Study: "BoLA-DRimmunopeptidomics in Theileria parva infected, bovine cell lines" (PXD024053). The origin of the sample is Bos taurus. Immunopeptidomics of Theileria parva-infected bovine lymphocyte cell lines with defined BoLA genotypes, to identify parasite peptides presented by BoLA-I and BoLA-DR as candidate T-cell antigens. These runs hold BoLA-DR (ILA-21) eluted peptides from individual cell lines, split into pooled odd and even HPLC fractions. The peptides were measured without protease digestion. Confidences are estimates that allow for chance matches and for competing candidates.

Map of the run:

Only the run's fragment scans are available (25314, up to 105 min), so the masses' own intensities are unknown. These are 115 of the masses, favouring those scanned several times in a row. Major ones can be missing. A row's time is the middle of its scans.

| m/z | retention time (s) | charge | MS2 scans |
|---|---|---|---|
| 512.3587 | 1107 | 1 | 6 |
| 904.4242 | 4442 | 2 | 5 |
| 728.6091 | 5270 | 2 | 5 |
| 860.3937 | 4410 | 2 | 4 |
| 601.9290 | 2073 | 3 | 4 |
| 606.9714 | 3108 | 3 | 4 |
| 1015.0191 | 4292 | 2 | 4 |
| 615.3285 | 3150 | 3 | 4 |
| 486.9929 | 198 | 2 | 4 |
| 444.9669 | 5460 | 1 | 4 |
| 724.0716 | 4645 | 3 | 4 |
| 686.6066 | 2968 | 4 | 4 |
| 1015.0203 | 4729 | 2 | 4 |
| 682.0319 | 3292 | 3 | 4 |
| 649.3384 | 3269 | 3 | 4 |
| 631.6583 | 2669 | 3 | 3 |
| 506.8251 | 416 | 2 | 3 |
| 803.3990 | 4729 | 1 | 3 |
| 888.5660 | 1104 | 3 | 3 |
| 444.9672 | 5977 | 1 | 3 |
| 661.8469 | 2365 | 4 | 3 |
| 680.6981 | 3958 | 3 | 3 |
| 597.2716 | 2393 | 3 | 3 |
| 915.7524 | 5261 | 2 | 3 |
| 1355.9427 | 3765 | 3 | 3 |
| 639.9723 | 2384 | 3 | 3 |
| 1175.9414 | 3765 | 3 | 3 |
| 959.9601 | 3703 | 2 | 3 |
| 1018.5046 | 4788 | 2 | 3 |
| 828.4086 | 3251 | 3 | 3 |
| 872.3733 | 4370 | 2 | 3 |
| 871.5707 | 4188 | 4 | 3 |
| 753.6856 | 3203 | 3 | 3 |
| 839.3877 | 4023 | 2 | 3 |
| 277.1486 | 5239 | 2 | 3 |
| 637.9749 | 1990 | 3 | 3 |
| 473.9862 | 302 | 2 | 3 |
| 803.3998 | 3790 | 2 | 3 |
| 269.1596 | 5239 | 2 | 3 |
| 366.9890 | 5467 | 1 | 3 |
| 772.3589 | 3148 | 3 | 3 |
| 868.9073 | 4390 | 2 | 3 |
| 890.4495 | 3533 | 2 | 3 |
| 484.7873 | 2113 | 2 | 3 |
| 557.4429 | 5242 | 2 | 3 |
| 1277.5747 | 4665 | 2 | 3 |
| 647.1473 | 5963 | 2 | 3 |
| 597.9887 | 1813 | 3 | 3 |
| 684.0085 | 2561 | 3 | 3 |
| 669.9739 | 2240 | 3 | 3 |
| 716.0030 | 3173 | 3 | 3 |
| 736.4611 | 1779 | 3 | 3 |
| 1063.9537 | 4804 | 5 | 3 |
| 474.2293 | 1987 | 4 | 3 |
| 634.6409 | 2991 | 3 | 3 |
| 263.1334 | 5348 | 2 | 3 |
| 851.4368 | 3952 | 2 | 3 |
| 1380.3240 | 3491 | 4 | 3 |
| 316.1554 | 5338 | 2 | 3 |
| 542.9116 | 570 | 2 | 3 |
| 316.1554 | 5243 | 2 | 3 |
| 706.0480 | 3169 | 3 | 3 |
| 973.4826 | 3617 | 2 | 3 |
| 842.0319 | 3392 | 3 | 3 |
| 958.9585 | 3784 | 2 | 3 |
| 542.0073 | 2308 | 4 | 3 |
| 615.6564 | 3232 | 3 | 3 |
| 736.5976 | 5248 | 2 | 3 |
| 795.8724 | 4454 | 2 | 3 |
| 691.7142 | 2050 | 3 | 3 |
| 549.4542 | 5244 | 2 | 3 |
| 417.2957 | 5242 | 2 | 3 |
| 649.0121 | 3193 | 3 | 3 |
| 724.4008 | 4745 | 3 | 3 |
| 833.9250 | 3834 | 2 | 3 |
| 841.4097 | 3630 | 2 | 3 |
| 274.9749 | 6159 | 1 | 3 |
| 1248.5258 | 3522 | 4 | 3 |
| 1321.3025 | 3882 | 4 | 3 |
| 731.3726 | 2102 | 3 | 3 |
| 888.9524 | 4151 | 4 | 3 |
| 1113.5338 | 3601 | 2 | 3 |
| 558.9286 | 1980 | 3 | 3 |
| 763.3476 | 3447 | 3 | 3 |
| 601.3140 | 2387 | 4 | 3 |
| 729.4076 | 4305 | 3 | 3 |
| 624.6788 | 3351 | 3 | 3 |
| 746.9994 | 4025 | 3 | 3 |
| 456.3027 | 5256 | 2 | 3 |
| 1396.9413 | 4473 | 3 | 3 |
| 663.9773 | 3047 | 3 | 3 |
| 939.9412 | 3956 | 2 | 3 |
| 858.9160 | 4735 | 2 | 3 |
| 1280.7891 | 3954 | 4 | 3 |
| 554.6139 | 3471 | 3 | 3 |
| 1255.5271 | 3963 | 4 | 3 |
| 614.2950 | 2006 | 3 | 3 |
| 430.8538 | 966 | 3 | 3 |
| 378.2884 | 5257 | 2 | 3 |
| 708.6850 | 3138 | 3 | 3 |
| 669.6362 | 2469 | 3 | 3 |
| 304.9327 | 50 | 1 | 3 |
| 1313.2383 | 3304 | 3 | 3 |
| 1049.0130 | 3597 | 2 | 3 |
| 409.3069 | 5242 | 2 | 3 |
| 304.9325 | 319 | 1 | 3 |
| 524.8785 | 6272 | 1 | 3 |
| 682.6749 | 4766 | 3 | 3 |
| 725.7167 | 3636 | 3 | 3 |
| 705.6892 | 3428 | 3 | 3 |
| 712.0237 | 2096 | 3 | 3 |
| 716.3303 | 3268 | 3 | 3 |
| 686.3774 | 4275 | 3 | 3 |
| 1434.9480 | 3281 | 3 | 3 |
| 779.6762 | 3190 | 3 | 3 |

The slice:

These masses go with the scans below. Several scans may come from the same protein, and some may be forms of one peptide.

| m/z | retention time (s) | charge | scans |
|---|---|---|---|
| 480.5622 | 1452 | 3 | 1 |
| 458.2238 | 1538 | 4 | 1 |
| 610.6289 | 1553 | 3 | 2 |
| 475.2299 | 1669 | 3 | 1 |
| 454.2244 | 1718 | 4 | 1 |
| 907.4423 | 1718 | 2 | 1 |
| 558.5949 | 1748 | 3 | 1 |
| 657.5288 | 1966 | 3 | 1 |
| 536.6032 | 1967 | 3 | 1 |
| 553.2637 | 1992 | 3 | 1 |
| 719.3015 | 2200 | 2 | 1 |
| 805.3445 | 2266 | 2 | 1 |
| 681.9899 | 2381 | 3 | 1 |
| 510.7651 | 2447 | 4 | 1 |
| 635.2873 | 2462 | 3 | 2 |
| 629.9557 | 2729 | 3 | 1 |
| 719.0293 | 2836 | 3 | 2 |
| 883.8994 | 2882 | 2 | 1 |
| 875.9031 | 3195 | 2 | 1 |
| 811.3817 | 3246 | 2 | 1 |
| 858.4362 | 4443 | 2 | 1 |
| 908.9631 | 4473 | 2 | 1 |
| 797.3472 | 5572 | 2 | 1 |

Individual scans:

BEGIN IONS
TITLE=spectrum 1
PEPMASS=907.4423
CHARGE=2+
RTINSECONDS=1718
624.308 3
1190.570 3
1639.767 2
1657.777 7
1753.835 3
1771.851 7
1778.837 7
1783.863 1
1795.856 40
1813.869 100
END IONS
Assignments: y6 at 624.308, b10 at 1190.570, b15 at 1639.767, y15 at 1657.777, parent at 1813.869
Call: RPGIYRSNMDGSAAYR, probability 0.60

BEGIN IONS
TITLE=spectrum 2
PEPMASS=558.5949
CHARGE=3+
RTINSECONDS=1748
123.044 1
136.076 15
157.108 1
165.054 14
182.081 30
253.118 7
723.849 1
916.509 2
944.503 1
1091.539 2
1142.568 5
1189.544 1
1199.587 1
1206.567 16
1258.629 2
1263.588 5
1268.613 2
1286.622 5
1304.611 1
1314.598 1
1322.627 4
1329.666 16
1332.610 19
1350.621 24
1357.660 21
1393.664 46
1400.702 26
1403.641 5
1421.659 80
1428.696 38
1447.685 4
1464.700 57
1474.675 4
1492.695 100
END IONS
Assignments: Y immonium at 136.076, y1 at 182.081, y2 at 253.118, a8 at 916.509, b8 at 944.503, b9 at 1091.539, b10-64 at 1142.568, b10-17 at 1189.544, b11-64 at 1199.587, b10 at 1206.567, b11 at 1263.588, b12-64 at 1286.622, a12 at 1322.627, b12-18 at 1332.610, b12 at 1350.621, b13-64 at 1357.660, a13 at 1393.664, b13-18 at 1403.641, b13 at 1421.659, b14-64 at 1428.696, a14 at 1464.700, b14-18 at 1474.675, b14 at 1492.695
Call: RPGIYRSNM[Oxidation]DGSAAY, probability 0.98

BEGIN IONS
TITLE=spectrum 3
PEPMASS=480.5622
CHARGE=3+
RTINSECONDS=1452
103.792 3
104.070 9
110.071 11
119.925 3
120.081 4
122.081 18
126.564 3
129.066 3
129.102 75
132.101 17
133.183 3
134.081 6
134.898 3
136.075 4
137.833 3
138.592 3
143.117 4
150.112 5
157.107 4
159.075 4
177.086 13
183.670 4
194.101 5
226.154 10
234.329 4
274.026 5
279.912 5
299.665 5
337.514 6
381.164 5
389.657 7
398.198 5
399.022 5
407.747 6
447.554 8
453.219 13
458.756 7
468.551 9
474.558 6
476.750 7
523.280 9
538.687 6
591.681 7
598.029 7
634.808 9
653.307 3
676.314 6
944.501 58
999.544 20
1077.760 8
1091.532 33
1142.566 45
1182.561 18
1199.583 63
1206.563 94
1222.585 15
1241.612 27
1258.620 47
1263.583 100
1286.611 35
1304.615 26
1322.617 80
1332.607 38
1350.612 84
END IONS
Assignments: none made
Call: no reliable match

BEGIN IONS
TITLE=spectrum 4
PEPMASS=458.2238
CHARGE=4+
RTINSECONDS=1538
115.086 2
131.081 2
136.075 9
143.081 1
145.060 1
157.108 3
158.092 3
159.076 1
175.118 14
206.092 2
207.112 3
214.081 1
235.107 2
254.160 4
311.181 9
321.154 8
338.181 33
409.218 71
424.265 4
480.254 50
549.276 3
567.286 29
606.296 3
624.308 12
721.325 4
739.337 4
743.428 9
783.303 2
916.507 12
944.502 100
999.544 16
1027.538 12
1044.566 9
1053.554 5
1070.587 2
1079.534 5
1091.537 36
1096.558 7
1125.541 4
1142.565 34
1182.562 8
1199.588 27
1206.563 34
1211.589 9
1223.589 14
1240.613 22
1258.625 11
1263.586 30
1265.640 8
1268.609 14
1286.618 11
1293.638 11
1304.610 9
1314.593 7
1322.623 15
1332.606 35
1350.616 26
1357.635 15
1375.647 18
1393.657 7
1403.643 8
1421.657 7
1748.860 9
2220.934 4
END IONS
Relative to scan 2, this peptide measures about 156.10 Da heavier. Recurring here: that scan's b8, b9, b10, b11, b12 and b13. Moved by the same mass: that scan's y1 to 338.181 (y2 here), y2 to 409.218 (y3 here).
Assignments: internal AA-28 at 115.086, internal SA-28 at 131.081, Y immonium at 136.075, internal AA at 143.081, internal GS at 145.060, y1-18 at 157.108, y1-17 at 158.092, internal SA at 159.076, y1 at 175.118, internal AY-28 at 207.112, internal AY at 235.107, b2 at 254.160, b3 at 311.181, y2-17 at 321.154, y2 at 338.181, y3 at 409.218, b4 at 424.265, y4 at 480.254, y5-18 at 549.276, y5 at 567.286, y6-18 at 606.296, y6 at 624.308, y7-18 at 721.325, y7 at 739.337, b6 at 743.428, a8 at 916.507, b8 at 944.502, b9-64 at 1027.538, b9 at 1091.537, b10-64 at 1142.565, b11-64 at 1199.588, b10 at 1206.563, b11 at 1263.586, b12-64 at 1286.618, a12 at 1322.623, b12-18 at 1332.606, b12 at 1350.616, a13 at 1393.657, b13-18 at 1403.643, b13 at 1421.657
Call: RPGIYRSNM[Oxidation]DGSAAYR, probability 0.99

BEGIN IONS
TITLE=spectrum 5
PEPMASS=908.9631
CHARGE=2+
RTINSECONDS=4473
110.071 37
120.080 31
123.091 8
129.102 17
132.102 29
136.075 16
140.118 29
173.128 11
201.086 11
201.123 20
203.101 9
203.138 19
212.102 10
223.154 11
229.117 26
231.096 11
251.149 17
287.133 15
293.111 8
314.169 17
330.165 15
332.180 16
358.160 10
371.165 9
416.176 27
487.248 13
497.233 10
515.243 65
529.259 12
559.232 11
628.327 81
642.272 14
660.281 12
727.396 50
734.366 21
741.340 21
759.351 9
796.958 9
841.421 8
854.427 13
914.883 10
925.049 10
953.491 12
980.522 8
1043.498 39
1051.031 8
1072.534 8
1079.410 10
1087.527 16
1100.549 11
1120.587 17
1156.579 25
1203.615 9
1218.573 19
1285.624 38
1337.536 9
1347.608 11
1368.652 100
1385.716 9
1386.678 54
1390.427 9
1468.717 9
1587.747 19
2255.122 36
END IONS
Assignments: y1 at 132.102, internal TV-28 at 173.128, internal EA at 201.086, internal TV at 201.123, internal ET-28 at 203.101, y2 at 203.138, internal EV at 229.117, internal ET at 231.096, b3 at 287.133, y3-18 at 314.169, internal ETV at 330.165, y3 at 332.180, internal DLE at 358.160, b4 at 416.176, a5 at 487.248, b5-18 at 497.233, b5 at 515.243, b6 at 628.327, b7 at 727.396, b10 at 1043.498, b11 at 1156.579, b12 at 1285.624, b13-18 at 1368.652, b13 at 1386.678, b14-17 at 1468.717
Call: TGQEVIVNSDLETVEAL, probability 0.99

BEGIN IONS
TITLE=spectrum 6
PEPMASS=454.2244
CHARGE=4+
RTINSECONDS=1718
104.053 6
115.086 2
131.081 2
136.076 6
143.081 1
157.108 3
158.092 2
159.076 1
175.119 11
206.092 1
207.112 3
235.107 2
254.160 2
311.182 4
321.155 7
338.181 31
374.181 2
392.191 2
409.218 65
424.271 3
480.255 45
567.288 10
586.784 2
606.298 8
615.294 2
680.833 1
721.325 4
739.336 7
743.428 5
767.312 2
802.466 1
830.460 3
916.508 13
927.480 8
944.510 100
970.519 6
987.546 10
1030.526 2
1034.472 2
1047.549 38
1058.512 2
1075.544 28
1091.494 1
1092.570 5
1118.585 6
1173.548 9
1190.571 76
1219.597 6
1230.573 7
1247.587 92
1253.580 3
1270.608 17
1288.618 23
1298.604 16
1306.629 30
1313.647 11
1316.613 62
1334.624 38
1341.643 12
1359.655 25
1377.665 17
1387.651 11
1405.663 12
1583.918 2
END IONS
Against scan 4, the neutral mass is about 16.00 Da lighter. The peaks in common include scan 4's b6, b8, y1, y2, y3, y4, y5 and y7. Moved by the same mass: that scan's b9 to 1075.544, b10 to 1190.571, b11 to 1247.587, b12 to 1334.624, b13 to 1405.663.
Assignments: M immonium at 104.053, internal AA-28 at 115.086, internal SA-28 at 131.081, Y immonium at 136.076, internal AA at 143.081, y1-18 at 157.108, y1-17 at 158.092, internal SA at 159.076, y1 at 175.119, internal AY-28 at 207.112, internal AY at 235.107, b2 at 254.160, b3 at 311.182, y2-17 at 321.155, y2 at 338.181, y3-17 at 392.191, y3 at 409.218, y4 at 480.255, y5 at 567.288, b10-18(2+) at 586.784, y6-18 at 606.298, b11-18(2+) at 615.294, y7-18 at 721.325, y7 at 739.336, b6 at 743.428, a7 at 802.466, b7 at 830.460, a8 at 916.508, b8-17 at 927.480, b8 at 944.510, a9 at 1047.549, b9-17 at 1058.512, b9 at 1075.544, b10-17 at 1173.548, b10 at 1190.571, a11 at 1219.597, b11-17 at 1230.573, b11 at 1247.587, a12 at 1306.629, b12-18 at 1316.613, b12 at 1334.624, a13 at 1377.665, b13-18 at 1387.651, b13 at 1405.663
Call: RPGIYRSNMDGSAAYR, probability 0.99

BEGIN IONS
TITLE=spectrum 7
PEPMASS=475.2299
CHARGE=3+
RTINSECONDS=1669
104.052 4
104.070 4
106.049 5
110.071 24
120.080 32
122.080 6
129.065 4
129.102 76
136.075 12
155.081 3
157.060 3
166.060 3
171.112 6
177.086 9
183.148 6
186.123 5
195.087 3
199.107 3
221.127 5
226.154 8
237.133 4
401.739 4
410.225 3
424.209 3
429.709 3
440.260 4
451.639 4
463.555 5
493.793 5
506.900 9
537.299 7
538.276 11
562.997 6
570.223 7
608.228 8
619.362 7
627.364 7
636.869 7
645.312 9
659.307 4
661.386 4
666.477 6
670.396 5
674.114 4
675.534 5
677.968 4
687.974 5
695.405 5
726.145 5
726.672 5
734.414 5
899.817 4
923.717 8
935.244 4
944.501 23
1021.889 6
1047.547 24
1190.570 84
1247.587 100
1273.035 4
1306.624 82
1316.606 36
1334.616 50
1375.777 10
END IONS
Against scan 6, this peptide measures about 390.20 Da lighter. Recurring here: that scan's b8, b10, b11 and b12. Moved by the same mass: scan 6's y5 to 177.086 (y2 here).
Assignments: M immonium at 104.052, Y immonium at 136.075, internal PG at 155.081, internal GI at 171.112, y2 at 177.086, b2-17 at 237.133, b9(2+) at 538.276, b12-17(2+) at 659.307, b8 at 944.501, b10 at 1190.570, b11 at 1247.587, a12 at 1306.624, b12-18 at 1316.606, b12 at 1334.616
Call: RPGIYRSNMDGSA, probability 0.55

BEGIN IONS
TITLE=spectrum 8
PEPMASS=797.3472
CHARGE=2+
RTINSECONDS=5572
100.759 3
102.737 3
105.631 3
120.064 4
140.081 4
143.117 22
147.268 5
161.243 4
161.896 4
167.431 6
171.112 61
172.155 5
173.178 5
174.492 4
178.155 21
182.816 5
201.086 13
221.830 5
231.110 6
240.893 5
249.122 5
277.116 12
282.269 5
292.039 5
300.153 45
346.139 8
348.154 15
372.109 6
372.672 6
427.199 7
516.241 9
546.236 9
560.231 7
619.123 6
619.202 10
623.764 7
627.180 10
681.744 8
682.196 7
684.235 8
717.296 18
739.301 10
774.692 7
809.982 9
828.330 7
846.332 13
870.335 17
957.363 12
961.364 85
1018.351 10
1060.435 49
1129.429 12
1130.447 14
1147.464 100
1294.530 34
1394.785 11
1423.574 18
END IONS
Assignments: y1 at 120.064, a2 at 143.117, b2 at 171.112, internal AE at 201.086, internal EF-28 at 249.122, internal EF at 277.116, b3 at 300.153, internal AEF at 348.154, b5-18 at 516.241, y5 at 546.236, y7 at 717.296, y14-17(2+) at 739.301, y8-18 at 828.330, y8 at 846.332, y9 at 961.364, y10 at 1060.435, y11-17 at 1130.447, y11 at 1147.464, y12 at 1294.530, y13 at 1423.574
Call: VAEFSVDENGHMSAT, probability 0.99

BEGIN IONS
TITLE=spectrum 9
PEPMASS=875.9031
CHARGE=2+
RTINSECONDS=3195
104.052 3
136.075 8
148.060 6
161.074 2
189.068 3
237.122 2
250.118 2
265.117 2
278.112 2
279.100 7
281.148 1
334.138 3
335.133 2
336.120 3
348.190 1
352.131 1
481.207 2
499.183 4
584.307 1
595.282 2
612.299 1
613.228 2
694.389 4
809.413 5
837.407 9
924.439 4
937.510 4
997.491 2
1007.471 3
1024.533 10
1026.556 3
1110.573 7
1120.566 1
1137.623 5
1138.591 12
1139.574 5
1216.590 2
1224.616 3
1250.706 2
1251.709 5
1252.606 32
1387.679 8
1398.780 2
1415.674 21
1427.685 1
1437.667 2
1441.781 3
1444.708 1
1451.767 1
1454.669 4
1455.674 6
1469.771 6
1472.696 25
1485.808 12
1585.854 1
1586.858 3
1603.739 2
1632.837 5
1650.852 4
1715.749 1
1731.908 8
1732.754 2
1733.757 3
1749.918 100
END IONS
Assignments: M immonium at 104.052, Y immonium at 136.075, y1 at 148.060, y2 at 279.100, internal NYG at 335.133, y3 at 336.120, internal YGM at 352.131, y4 at 499.183, b5 at 595.282, y5 at 613.228, b7 at 837.407, b8 at 924.439, b9-18 at 1007.471, b10-18 at 1120.566, a11 at 1224.616, b11 at 1252.606, a12 at 1387.679, b12 at 1415.674, a13 at 1444.708, b13-17 at 1455.674, b13 at 1472.696, b14 at 1603.739
Call: SSTYRLESTLNYGME, probability 0.99
Probable co-eluting peptide: YTSFLLSKDGRTVYV, 2+, precursor 874.97. Ions: b2 at 265.117, y2 at 281.148, b5 at 612.299, y6 at 694.389, y7 at 809.413, y8 at 937.510, y9 at 1024.533, y10 at 1137.623, y11 at 1250.706, y14 at 1585.854

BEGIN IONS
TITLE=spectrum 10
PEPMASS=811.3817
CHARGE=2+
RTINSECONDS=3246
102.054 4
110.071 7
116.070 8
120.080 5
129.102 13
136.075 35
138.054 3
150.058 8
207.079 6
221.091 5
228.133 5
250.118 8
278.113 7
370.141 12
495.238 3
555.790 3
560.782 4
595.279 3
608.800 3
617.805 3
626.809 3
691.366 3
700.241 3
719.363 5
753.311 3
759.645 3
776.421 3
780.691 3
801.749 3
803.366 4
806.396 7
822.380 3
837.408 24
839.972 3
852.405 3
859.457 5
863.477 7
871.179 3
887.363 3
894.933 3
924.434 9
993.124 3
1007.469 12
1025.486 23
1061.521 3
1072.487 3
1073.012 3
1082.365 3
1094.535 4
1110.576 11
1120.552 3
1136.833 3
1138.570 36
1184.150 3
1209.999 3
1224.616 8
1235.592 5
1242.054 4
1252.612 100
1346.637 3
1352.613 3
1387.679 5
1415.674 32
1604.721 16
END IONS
Against scan 9, the neutral mass is about 129.04 Da lighter. Shared peaks include that scan's b5, b7, b8, b11 and b12. Moved by the same mass: scan 9's y2 to 150.058 (y1 here), y3 to 207.079 (y2 here), y4 to 370.141 (y3 here).
Assignments: E immonium at 102.054, Y immonium at 136.075, y1 at 150.058, y2 at 207.079, internal YG at 221.091, internal LN at 228.133, internal NY-28 at 250.118, internal NY at 278.113, y3 at 370.141, b10-18(2+) at 560.782, b5 at 595.279, b11-18(2+) at 617.805, b11(2+) at 626.809, b7 at 837.408, b8 at 924.434, b9-18 at 1007.469, b9 at 1025.486, a10 at 1110.576, b10-18 at 1120.552, b10 at 1138.570, a11 at 1224.616, b11-17 at 1235.592, b11 at 1252.612, y11 at 1346.637, a12 at 1387.679, b12 at 1415.674
Call: SSTYRLESTLNYGM, probability 0.99

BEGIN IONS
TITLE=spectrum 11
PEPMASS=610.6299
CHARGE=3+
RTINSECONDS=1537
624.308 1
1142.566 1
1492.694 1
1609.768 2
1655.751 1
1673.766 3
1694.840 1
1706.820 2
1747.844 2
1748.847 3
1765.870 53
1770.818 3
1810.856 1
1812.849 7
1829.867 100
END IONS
Assignments: y6 at 624.308, b10-64 at 1142.566, b14 at 1492.694, y15-64 at 1609.768, b15 at 1655.751, y15 at 1673.766, parent at 1829.867
Call: RPGIYRSNM[Oxidation]DGSAAYR, probability 0.90

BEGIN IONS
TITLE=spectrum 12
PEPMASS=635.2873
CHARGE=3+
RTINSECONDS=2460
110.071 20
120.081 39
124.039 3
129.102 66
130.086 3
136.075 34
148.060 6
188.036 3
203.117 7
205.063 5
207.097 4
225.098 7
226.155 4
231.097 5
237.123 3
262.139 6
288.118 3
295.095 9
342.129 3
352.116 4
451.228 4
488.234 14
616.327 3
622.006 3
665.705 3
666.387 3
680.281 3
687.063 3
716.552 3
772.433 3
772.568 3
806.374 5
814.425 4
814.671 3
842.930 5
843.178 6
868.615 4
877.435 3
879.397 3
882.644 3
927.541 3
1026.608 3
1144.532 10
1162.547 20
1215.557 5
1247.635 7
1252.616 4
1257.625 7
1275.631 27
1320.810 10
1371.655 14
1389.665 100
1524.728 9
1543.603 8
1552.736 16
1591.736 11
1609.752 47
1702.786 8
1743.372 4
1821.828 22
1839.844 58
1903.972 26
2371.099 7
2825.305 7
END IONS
Assignments: H immonium at 110.071, Y immonium at 136.075, y1 at 148.060, internal GM[Oxidation] at 205.063, b2 at 225.098, y2-64 at 231.097, y3-64 at 288.118, y2 at 295.095, y3 at 352.116, b10-18 at 1144.532, b10 at 1162.547, a11 at 1247.635, b11-18 at 1257.625, b11 at 1275.631, b12-18 at 1371.655, b12 at 1389.665, b13 at 1552.736, b14-18 at 1591.736, b14 at 1609.752, y15-64 at 1702.786
Call: HSSTYRLESTLNYGM[Oxidation]E, probability 0.90

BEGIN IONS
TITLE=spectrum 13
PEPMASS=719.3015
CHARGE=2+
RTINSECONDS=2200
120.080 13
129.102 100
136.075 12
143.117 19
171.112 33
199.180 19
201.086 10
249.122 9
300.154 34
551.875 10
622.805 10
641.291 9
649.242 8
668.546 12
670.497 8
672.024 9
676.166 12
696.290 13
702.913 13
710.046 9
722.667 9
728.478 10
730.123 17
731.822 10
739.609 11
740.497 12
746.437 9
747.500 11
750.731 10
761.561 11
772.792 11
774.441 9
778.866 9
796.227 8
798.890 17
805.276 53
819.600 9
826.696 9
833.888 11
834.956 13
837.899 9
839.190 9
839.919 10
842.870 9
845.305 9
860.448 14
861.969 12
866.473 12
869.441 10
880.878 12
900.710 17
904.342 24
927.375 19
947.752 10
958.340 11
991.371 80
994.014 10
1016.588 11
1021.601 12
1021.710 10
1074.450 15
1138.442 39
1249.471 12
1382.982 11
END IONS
Compared with scan 8, this peptide measures about 156.09 Da lighter. Recurring here: that scan's b2 and b3. Shifted by that mass: scan 8's y9 to 805.276 (y7 here), y10 to 904.342 (y8 here), y11 to 991.371 (y9 here), y12 to 1138.442 (y10 here).
Assignments: F immonium at 120.080, a2 at 143.117, b2 at 171.112, b3 at 300.154, y7 at 805.276, y8 at 904.342, y9-64 at 927.375, y9 at 991.371, y10-64 at 1074.450, y10 at 1138.442, y11-18 at 1249.471
Call: VAEFSVDENGHM[Oxidation]S, probability 0.90

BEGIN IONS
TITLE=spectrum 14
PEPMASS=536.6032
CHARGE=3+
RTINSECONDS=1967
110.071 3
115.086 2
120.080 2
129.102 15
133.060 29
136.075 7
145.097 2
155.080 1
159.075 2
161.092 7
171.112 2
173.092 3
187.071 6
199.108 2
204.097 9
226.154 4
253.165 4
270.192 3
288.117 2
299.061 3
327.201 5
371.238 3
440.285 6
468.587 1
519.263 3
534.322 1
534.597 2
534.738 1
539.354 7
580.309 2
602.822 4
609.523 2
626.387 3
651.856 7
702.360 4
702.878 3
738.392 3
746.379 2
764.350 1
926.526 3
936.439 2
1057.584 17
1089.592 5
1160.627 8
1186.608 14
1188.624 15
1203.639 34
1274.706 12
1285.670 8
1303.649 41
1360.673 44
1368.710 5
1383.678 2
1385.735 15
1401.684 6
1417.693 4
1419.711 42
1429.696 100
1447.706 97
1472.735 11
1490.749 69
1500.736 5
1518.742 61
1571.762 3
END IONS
Assignments: Y immonium at 136.075, internal PG at 155.080, internal SA at 159.075, y2 at 161.092, internal GI at 171.112, b2-17 at 253.165, b2 at 270.192, b9 at 1057.584, a10 at 1160.627, b10 at 1188.624, b11 at 1303.649, b12 at 1360.673, a13 at 1419.711, b13-18 at 1429.696, b13 at 1447.706, a14 at 1490.749, b14-18 at 1500.736, b14 at 1518.742
Call: LRPGIYRSNMDGSAA, probability 0.98
Probable co-eluting peptide: TPKIVSGKDYNVTAN, 3+, precursor 536.29. Ions: y1 at 133.060, b2 at 199.108, y2 at 204.097, b3 at 327.201, b4 at 440.285, b5 at 539.354, b6 at 626.387, b9 at 926.526, b10 at 1089.592, b11 at 1203.639

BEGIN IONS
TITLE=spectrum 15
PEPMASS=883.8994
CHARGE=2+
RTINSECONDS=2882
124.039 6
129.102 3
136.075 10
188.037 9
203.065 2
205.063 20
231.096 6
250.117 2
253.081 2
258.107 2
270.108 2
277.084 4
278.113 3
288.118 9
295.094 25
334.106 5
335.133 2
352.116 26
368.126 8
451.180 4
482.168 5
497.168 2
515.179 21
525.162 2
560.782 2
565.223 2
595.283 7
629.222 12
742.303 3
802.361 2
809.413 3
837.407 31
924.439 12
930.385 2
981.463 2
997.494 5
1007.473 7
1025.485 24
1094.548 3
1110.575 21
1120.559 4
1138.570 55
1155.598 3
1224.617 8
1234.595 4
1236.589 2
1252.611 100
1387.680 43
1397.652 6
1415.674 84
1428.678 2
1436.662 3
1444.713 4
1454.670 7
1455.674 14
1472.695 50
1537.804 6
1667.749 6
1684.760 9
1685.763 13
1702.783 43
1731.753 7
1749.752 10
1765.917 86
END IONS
Relative to scan 9, this peptide measures about 15.99 Da heavier. Recurring here: that scan's b5, b7, b8, b11, b12 and b13. Shifted by that mass: scan 9's y2 to 295.094, y3 to 352.116, y4 to 515.179, y5 to 629.222.
Assignments: Y immonium at 136.075, internal GM[Oxidation] at 205.063, y2-64 at 231.096, internal NY-28 at 250.117, b3-18 at 258.107, y2-18 at 277.084, internal NY at 278.113, y3-64 at 288.118, y2 at 295.094, y3-18 at 334.106, internal NYG at 335.133, y3 at 352.116, internal YGM[Oxidation] at 368.126, y4-64 at 451.180, internal NYGM[Oxidation] at 482.168, y4-18 at 497.168, y4 at 515.179, b10-18(2+) at 560.782, y5-64 at 565.223, b5 at 595.283, y5 at 629.222, y6 at 742.303, a7 at 809.413, b7 at 837.407, b8 at 924.439, y8 at 930.385, a9 at 997.494, b9-18 at 1007.473, b9 at 1025.485, a10 at 1110.575, b10-18 at 1120.559, b10 at 1138.570, a11 at 1224.617, b11-18 at 1234.595, b11 at 1252.611, a12 at 1387.680, b12-18 at 1397.652, b12 at 1415.674, b13-17 at 1455.674, b13 at 1472.695
Call: SSTYRLESTLNYGM[Oxidation]E, probability 0.99

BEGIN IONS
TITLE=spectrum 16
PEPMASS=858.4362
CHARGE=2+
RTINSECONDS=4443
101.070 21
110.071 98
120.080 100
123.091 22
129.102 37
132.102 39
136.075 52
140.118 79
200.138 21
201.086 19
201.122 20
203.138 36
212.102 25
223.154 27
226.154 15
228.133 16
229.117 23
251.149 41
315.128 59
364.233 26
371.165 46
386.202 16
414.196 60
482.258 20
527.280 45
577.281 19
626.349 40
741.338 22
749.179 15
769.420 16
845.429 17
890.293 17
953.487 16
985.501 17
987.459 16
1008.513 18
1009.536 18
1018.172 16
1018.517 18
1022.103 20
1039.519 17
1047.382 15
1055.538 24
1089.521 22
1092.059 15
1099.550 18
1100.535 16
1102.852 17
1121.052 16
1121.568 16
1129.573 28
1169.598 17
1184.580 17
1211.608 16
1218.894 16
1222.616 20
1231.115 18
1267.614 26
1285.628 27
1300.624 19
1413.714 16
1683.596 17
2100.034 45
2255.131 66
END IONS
Against scan 5, this peptide measures about 101.05 Da lighter. Shared peaks include scan 5's y1 and y2. Moved by the same mass: that scan's b4 to 315.128 (b3 here), b5 to 414.196 (b4 here), b6 to 527.280 (b5 here), b7 to 626.349 (b6 here), b11 to 1055.538 (b10 here).
Assignments: Q immonium at 101.070, y1 at 132.102, y2 at 203.138, b3 at 315.128, a4 at 386.202, b4 at 414.196, b5 at 527.280, b6 at 626.349, b10 at 1055.538, b11 at 1184.580, b12-18 at 1267.614, b12 at 1285.628
Call: GQEVIVNSDLETVEAL, probability 0.99

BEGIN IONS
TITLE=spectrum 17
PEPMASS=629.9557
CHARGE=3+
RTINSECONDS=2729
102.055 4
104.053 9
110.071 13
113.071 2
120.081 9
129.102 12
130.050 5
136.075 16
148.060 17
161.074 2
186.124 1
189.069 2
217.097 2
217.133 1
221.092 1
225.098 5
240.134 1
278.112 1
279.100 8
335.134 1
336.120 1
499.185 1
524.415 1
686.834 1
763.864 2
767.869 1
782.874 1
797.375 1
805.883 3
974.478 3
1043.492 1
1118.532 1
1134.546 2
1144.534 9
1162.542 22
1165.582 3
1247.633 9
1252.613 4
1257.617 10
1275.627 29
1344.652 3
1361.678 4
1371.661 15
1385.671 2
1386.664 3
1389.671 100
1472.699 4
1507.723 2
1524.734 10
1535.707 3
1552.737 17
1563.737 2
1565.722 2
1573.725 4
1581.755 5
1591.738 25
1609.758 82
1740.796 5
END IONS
Relative to scan 12, the neutral mass is about 15.99 Da lighter. Recurring here: that scan's b2, b10, b11, b12, b13, b14 and y1. Moved by the same mass: that scan's y2 to 279.100, y3 to 336.120.
Assignments: E immonium at 102.055, M immonium at 104.053, H immonium at 110.071, y1-18 at 130.050, Y immonium at 136.075, y1 at 148.060, internal GM-28 at 161.074, internal GM at 189.069, internal YG at 221.092, b2 at 225.098, internal NY at 278.112, y2 at 279.100, internal NYG at 335.134, y3 at 336.120, y4 at 499.185, b13-18(2+) at 767.869, b9-18 at 1043.492, a10 at 1134.546, b10-18 at 1144.534, b10 at 1162.542, a11 at 1247.633, b11-18 at 1257.617, b11 at 1275.627, a12 at 1361.678, b12-18 at 1371.661, b12 at 1389.671, a13 at 1524.734, b13-17 at 1535.707, b13 at 1552.737, a14 at 1581.755, b14-18 at 1591.738, b14 at 1609.758, b15 at 1740.796
Call: HSSTYRLESTLNYGME, probability 0.99

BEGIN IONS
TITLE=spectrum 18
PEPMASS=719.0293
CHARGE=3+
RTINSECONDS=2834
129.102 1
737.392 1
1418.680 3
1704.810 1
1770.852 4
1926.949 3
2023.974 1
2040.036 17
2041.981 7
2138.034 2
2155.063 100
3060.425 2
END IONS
Assignments: y7 at 737.392, b12 at 1418.680, b16 at 1704.810, y16 at 1770.852, y17 at 1926.949, b18 at 2023.974, y18 at 2040.036, parent at 2155.063
Call: DLRPGIYRSNMDGSAAYRL, probability 0.90

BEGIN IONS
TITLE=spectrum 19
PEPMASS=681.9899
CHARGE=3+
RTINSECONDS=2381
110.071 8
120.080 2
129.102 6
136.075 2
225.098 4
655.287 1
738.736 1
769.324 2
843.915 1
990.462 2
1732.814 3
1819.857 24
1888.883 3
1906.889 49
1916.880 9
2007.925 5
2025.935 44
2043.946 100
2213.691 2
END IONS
Assignments: H immonium at 110.071, Y immonium at 136.075, b2 at 225.098, y5 at 655.287, y6 at 769.324, y14 at 1732.814, y15 at 1819.857, y16-18 at 1888.883, y16 at 1906.889, parent at 2043.946
Call: HSSTYRLESTLNYGMER, probability 0.90

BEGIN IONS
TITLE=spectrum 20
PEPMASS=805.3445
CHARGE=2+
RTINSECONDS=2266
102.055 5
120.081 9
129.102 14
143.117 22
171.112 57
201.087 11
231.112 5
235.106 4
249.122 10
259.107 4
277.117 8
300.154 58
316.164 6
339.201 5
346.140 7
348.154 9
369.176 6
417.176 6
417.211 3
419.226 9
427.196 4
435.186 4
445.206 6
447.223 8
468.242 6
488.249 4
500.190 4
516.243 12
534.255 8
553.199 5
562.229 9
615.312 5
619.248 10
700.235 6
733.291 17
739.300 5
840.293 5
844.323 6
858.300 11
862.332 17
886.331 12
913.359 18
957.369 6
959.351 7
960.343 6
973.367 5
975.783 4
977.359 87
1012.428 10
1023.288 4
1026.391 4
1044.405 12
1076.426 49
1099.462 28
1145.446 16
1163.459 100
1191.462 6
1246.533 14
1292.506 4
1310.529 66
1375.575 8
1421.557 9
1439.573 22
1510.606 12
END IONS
Relative to scan 8, this peptide measures about 15.99 Da heavier. Recurring here: that scan's b2 and b3. Moved by the same mass: scan 8's y5 to 562.229, y7 to 733.291, y8 to 862.332, y9 to 977.359, y10 to 1076.426.
Assignments: y1-18 at 102.055, F immonium at 120.081, a2 at 143.117, b2 at 171.112, internal AE at 201.087, internal FS at 235.106, internal EF-28 at 249.122, internal EF-18 at 259.107, internal EF at 277.117, b3 at 300.154, internal AEF at 348.154, a4 at 419.226, internal AEFS at 435.186, b4 at 447.223, b5-18 at 516.243, b5 at 534.255, y5 at 562.229, b6-18 at 615.312, y6 at 619.248, y7 at 733.291, y8-18 at 844.323, y8 at 862.332, y9-64 at 913.359, y9-18 at 959.351, y9 at 977.359, y10-64 at 1012.428, y10 at 1076.426, y11-64 at 1099.462, y11-18 at 1145.446, y11 at 1163.459, y12-64 at 1246.533, y12-18 at 1292.506, y12 at 1310.529, y13-64 at 1375.575, y13-18 at 1421.557, y13 at 1439.573, y14 at 1510.606
Call: VAEFSVDENGHM[Oxidation]SAT, probability 0.99

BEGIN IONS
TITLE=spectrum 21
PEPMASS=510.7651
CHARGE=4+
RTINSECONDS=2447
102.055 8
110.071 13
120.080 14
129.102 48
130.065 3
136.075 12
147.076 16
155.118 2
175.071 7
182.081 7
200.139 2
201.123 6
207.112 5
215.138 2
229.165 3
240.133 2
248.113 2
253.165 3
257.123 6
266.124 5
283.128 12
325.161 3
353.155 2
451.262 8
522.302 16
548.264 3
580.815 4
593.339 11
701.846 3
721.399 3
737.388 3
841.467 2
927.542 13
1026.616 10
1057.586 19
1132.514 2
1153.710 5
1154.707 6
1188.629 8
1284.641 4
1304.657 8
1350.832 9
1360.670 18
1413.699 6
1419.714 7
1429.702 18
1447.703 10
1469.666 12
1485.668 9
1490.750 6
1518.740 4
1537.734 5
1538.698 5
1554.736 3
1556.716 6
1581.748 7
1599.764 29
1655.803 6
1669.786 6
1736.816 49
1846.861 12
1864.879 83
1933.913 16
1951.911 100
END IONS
Relative to scan 14, this peptide measures about 432.24 Da heavier. The peaks in common include scan 14's b9, b10, b12, b13 and b14. Shifted by that mass: that scan's y2 to 593.339 (y5 here).
Assignments: Y immonium at 136.075, b2-17 at 253.165, y3 at 451.262, y4 at 522.302, y5 at 593.339, y7 at 737.388, b9 at 1057.586, b10 at 1188.629, b12 at 1360.670, a13 at 1419.714, b13-18 at 1429.702, b13 at 1447.703, y13-18 at 1485.668, a14 at 1490.750, b14 at 1518.740, y14-17 at 1599.764, y15-18 at 1655.803
Call: LRPGIYRSNMDGSAAYRL, probability 0.90

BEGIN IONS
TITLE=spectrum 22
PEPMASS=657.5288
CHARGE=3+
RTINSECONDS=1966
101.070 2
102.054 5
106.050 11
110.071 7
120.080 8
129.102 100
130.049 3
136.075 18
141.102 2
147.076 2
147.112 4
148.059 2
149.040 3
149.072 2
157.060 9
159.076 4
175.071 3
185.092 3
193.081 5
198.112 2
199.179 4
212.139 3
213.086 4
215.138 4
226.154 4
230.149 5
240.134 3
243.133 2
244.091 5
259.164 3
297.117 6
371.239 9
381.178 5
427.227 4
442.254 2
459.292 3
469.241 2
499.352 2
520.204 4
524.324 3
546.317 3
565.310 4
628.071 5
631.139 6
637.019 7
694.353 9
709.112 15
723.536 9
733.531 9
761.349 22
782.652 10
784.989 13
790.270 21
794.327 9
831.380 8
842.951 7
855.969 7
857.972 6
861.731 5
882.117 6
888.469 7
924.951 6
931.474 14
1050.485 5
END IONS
Assignments: none made
Call: no confident match

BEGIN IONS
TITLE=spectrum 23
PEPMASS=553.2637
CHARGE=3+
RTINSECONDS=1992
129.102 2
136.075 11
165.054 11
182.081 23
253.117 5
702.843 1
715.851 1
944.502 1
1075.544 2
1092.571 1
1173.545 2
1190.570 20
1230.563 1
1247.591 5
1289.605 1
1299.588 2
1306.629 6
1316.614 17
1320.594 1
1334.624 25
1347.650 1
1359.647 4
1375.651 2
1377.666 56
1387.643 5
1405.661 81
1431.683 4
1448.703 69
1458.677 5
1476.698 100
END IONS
Compared with scan 2, this peptide measures about 15.99 Da lighter. The peaks in common include scan 2's b8, y1 and y2. Moved by the same mass: that scan's b9 to 1075.544, b10 to 1190.570, b11 to 1247.591, b12 to 1334.624, b13 to 1405.661.
Assignments: Y immonium at 136.075, y1 at 182.081, y2 at 253.117, b8 at 944.502, b9 at 1075.544, b10-17 at 1173.545, b10 at 1190.570, b11-17 at 1230.563, b11 at 1247.591, a12 at 1306.629, b12-18 at 1316.614, b12 at 1334.624, a13 at 1377.666, b13-18 at 1387.643, b13 at 1405.661, a14 at 1448.703, b14-18 at 1458.677, b14 at 1476.698
Call: RPGIYRSNMDGSAAY, probability 0.99

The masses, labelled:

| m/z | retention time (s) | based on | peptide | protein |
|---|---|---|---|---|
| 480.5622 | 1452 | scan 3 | unknown | - |
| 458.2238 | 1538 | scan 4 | RPGIYRSNM[Oxidation]DGSAAYR | SORL1 |
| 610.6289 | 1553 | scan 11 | RPGIYRSNM[Oxidation]DGSAAYR | SORL1 |
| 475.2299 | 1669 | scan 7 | RPGIYRSNMDGSA (uncertain) | SORL1, if the peptide is right |
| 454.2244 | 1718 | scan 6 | RPGIYRSNMDGSAAYR | SORL1 |
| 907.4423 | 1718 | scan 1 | RPGIYRSNMDGSAAYR (uncertain) | SORL1, if the peptide is right |
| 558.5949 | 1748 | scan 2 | RPGIYRSNM[Oxidation]DGSAAY | SORL1 |
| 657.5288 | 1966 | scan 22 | unknown | - |
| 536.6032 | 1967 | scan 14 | LRPGIYRSNMDGSAA | SORL1 |
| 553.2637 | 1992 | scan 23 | RPGIYRSNMDGSAAY | SORL1 |
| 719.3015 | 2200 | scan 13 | VAEFSVDENGHM[Oxidation]S | RBP4 |
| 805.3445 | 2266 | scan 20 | VAEFSVDENGHM[Oxidation]SAT | RBP4 |
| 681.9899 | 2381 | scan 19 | HSSTYRLESTLNYGMER | COPB2 |
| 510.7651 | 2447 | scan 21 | LRPGIYRSNMDGSAAYRL | SORL1 |
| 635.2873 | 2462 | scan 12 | HSSTYRLESTLNYGM[Oxidation]E | COPB2 |
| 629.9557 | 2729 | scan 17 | HSSTYRLESTLNYGME | COPB2 |
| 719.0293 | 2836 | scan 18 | DLRPGIYRSNMDGSAAYRL | SORL1 |
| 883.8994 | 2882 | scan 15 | SSTYRLESTLNYGM[Oxidation]E | COPB2 |
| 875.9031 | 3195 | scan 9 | SSTYRLESTLNYGME | COPB2 |
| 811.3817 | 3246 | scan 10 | SSTYRLESTLNYGM | COPB2 |
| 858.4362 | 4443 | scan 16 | GQEVIVNSDLETVEAL | SORL1 |
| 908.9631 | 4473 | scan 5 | TGQEVIVNSDLETVEAL | SORL1 |
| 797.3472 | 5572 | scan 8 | VAEFSVDENGHMSAT | RBP4 |

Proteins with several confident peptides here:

- Scans 2, 4, 5, 6, 11, 14, 16, 18, 21 and 23: 7 peptides of Sortilin-related receptor (SORL1, A0AAA9TD06). These scans cover residues 847-863 and 923-941 of its 2240 residues. Scans 1 and 7 may belong here too.
- Scans 8, 13 and 20: 2 peptides of Retinol-binding protein 4 (RBP4, P18902). These scans cover residues 42-56 of its 183 residues.
- Scans 9, 10, 12, 15, 17 and 19: 4 peptides of Coatomer subunit beta' (COPB2, P35605). These scans cover residues 257-273 of its 906 residues.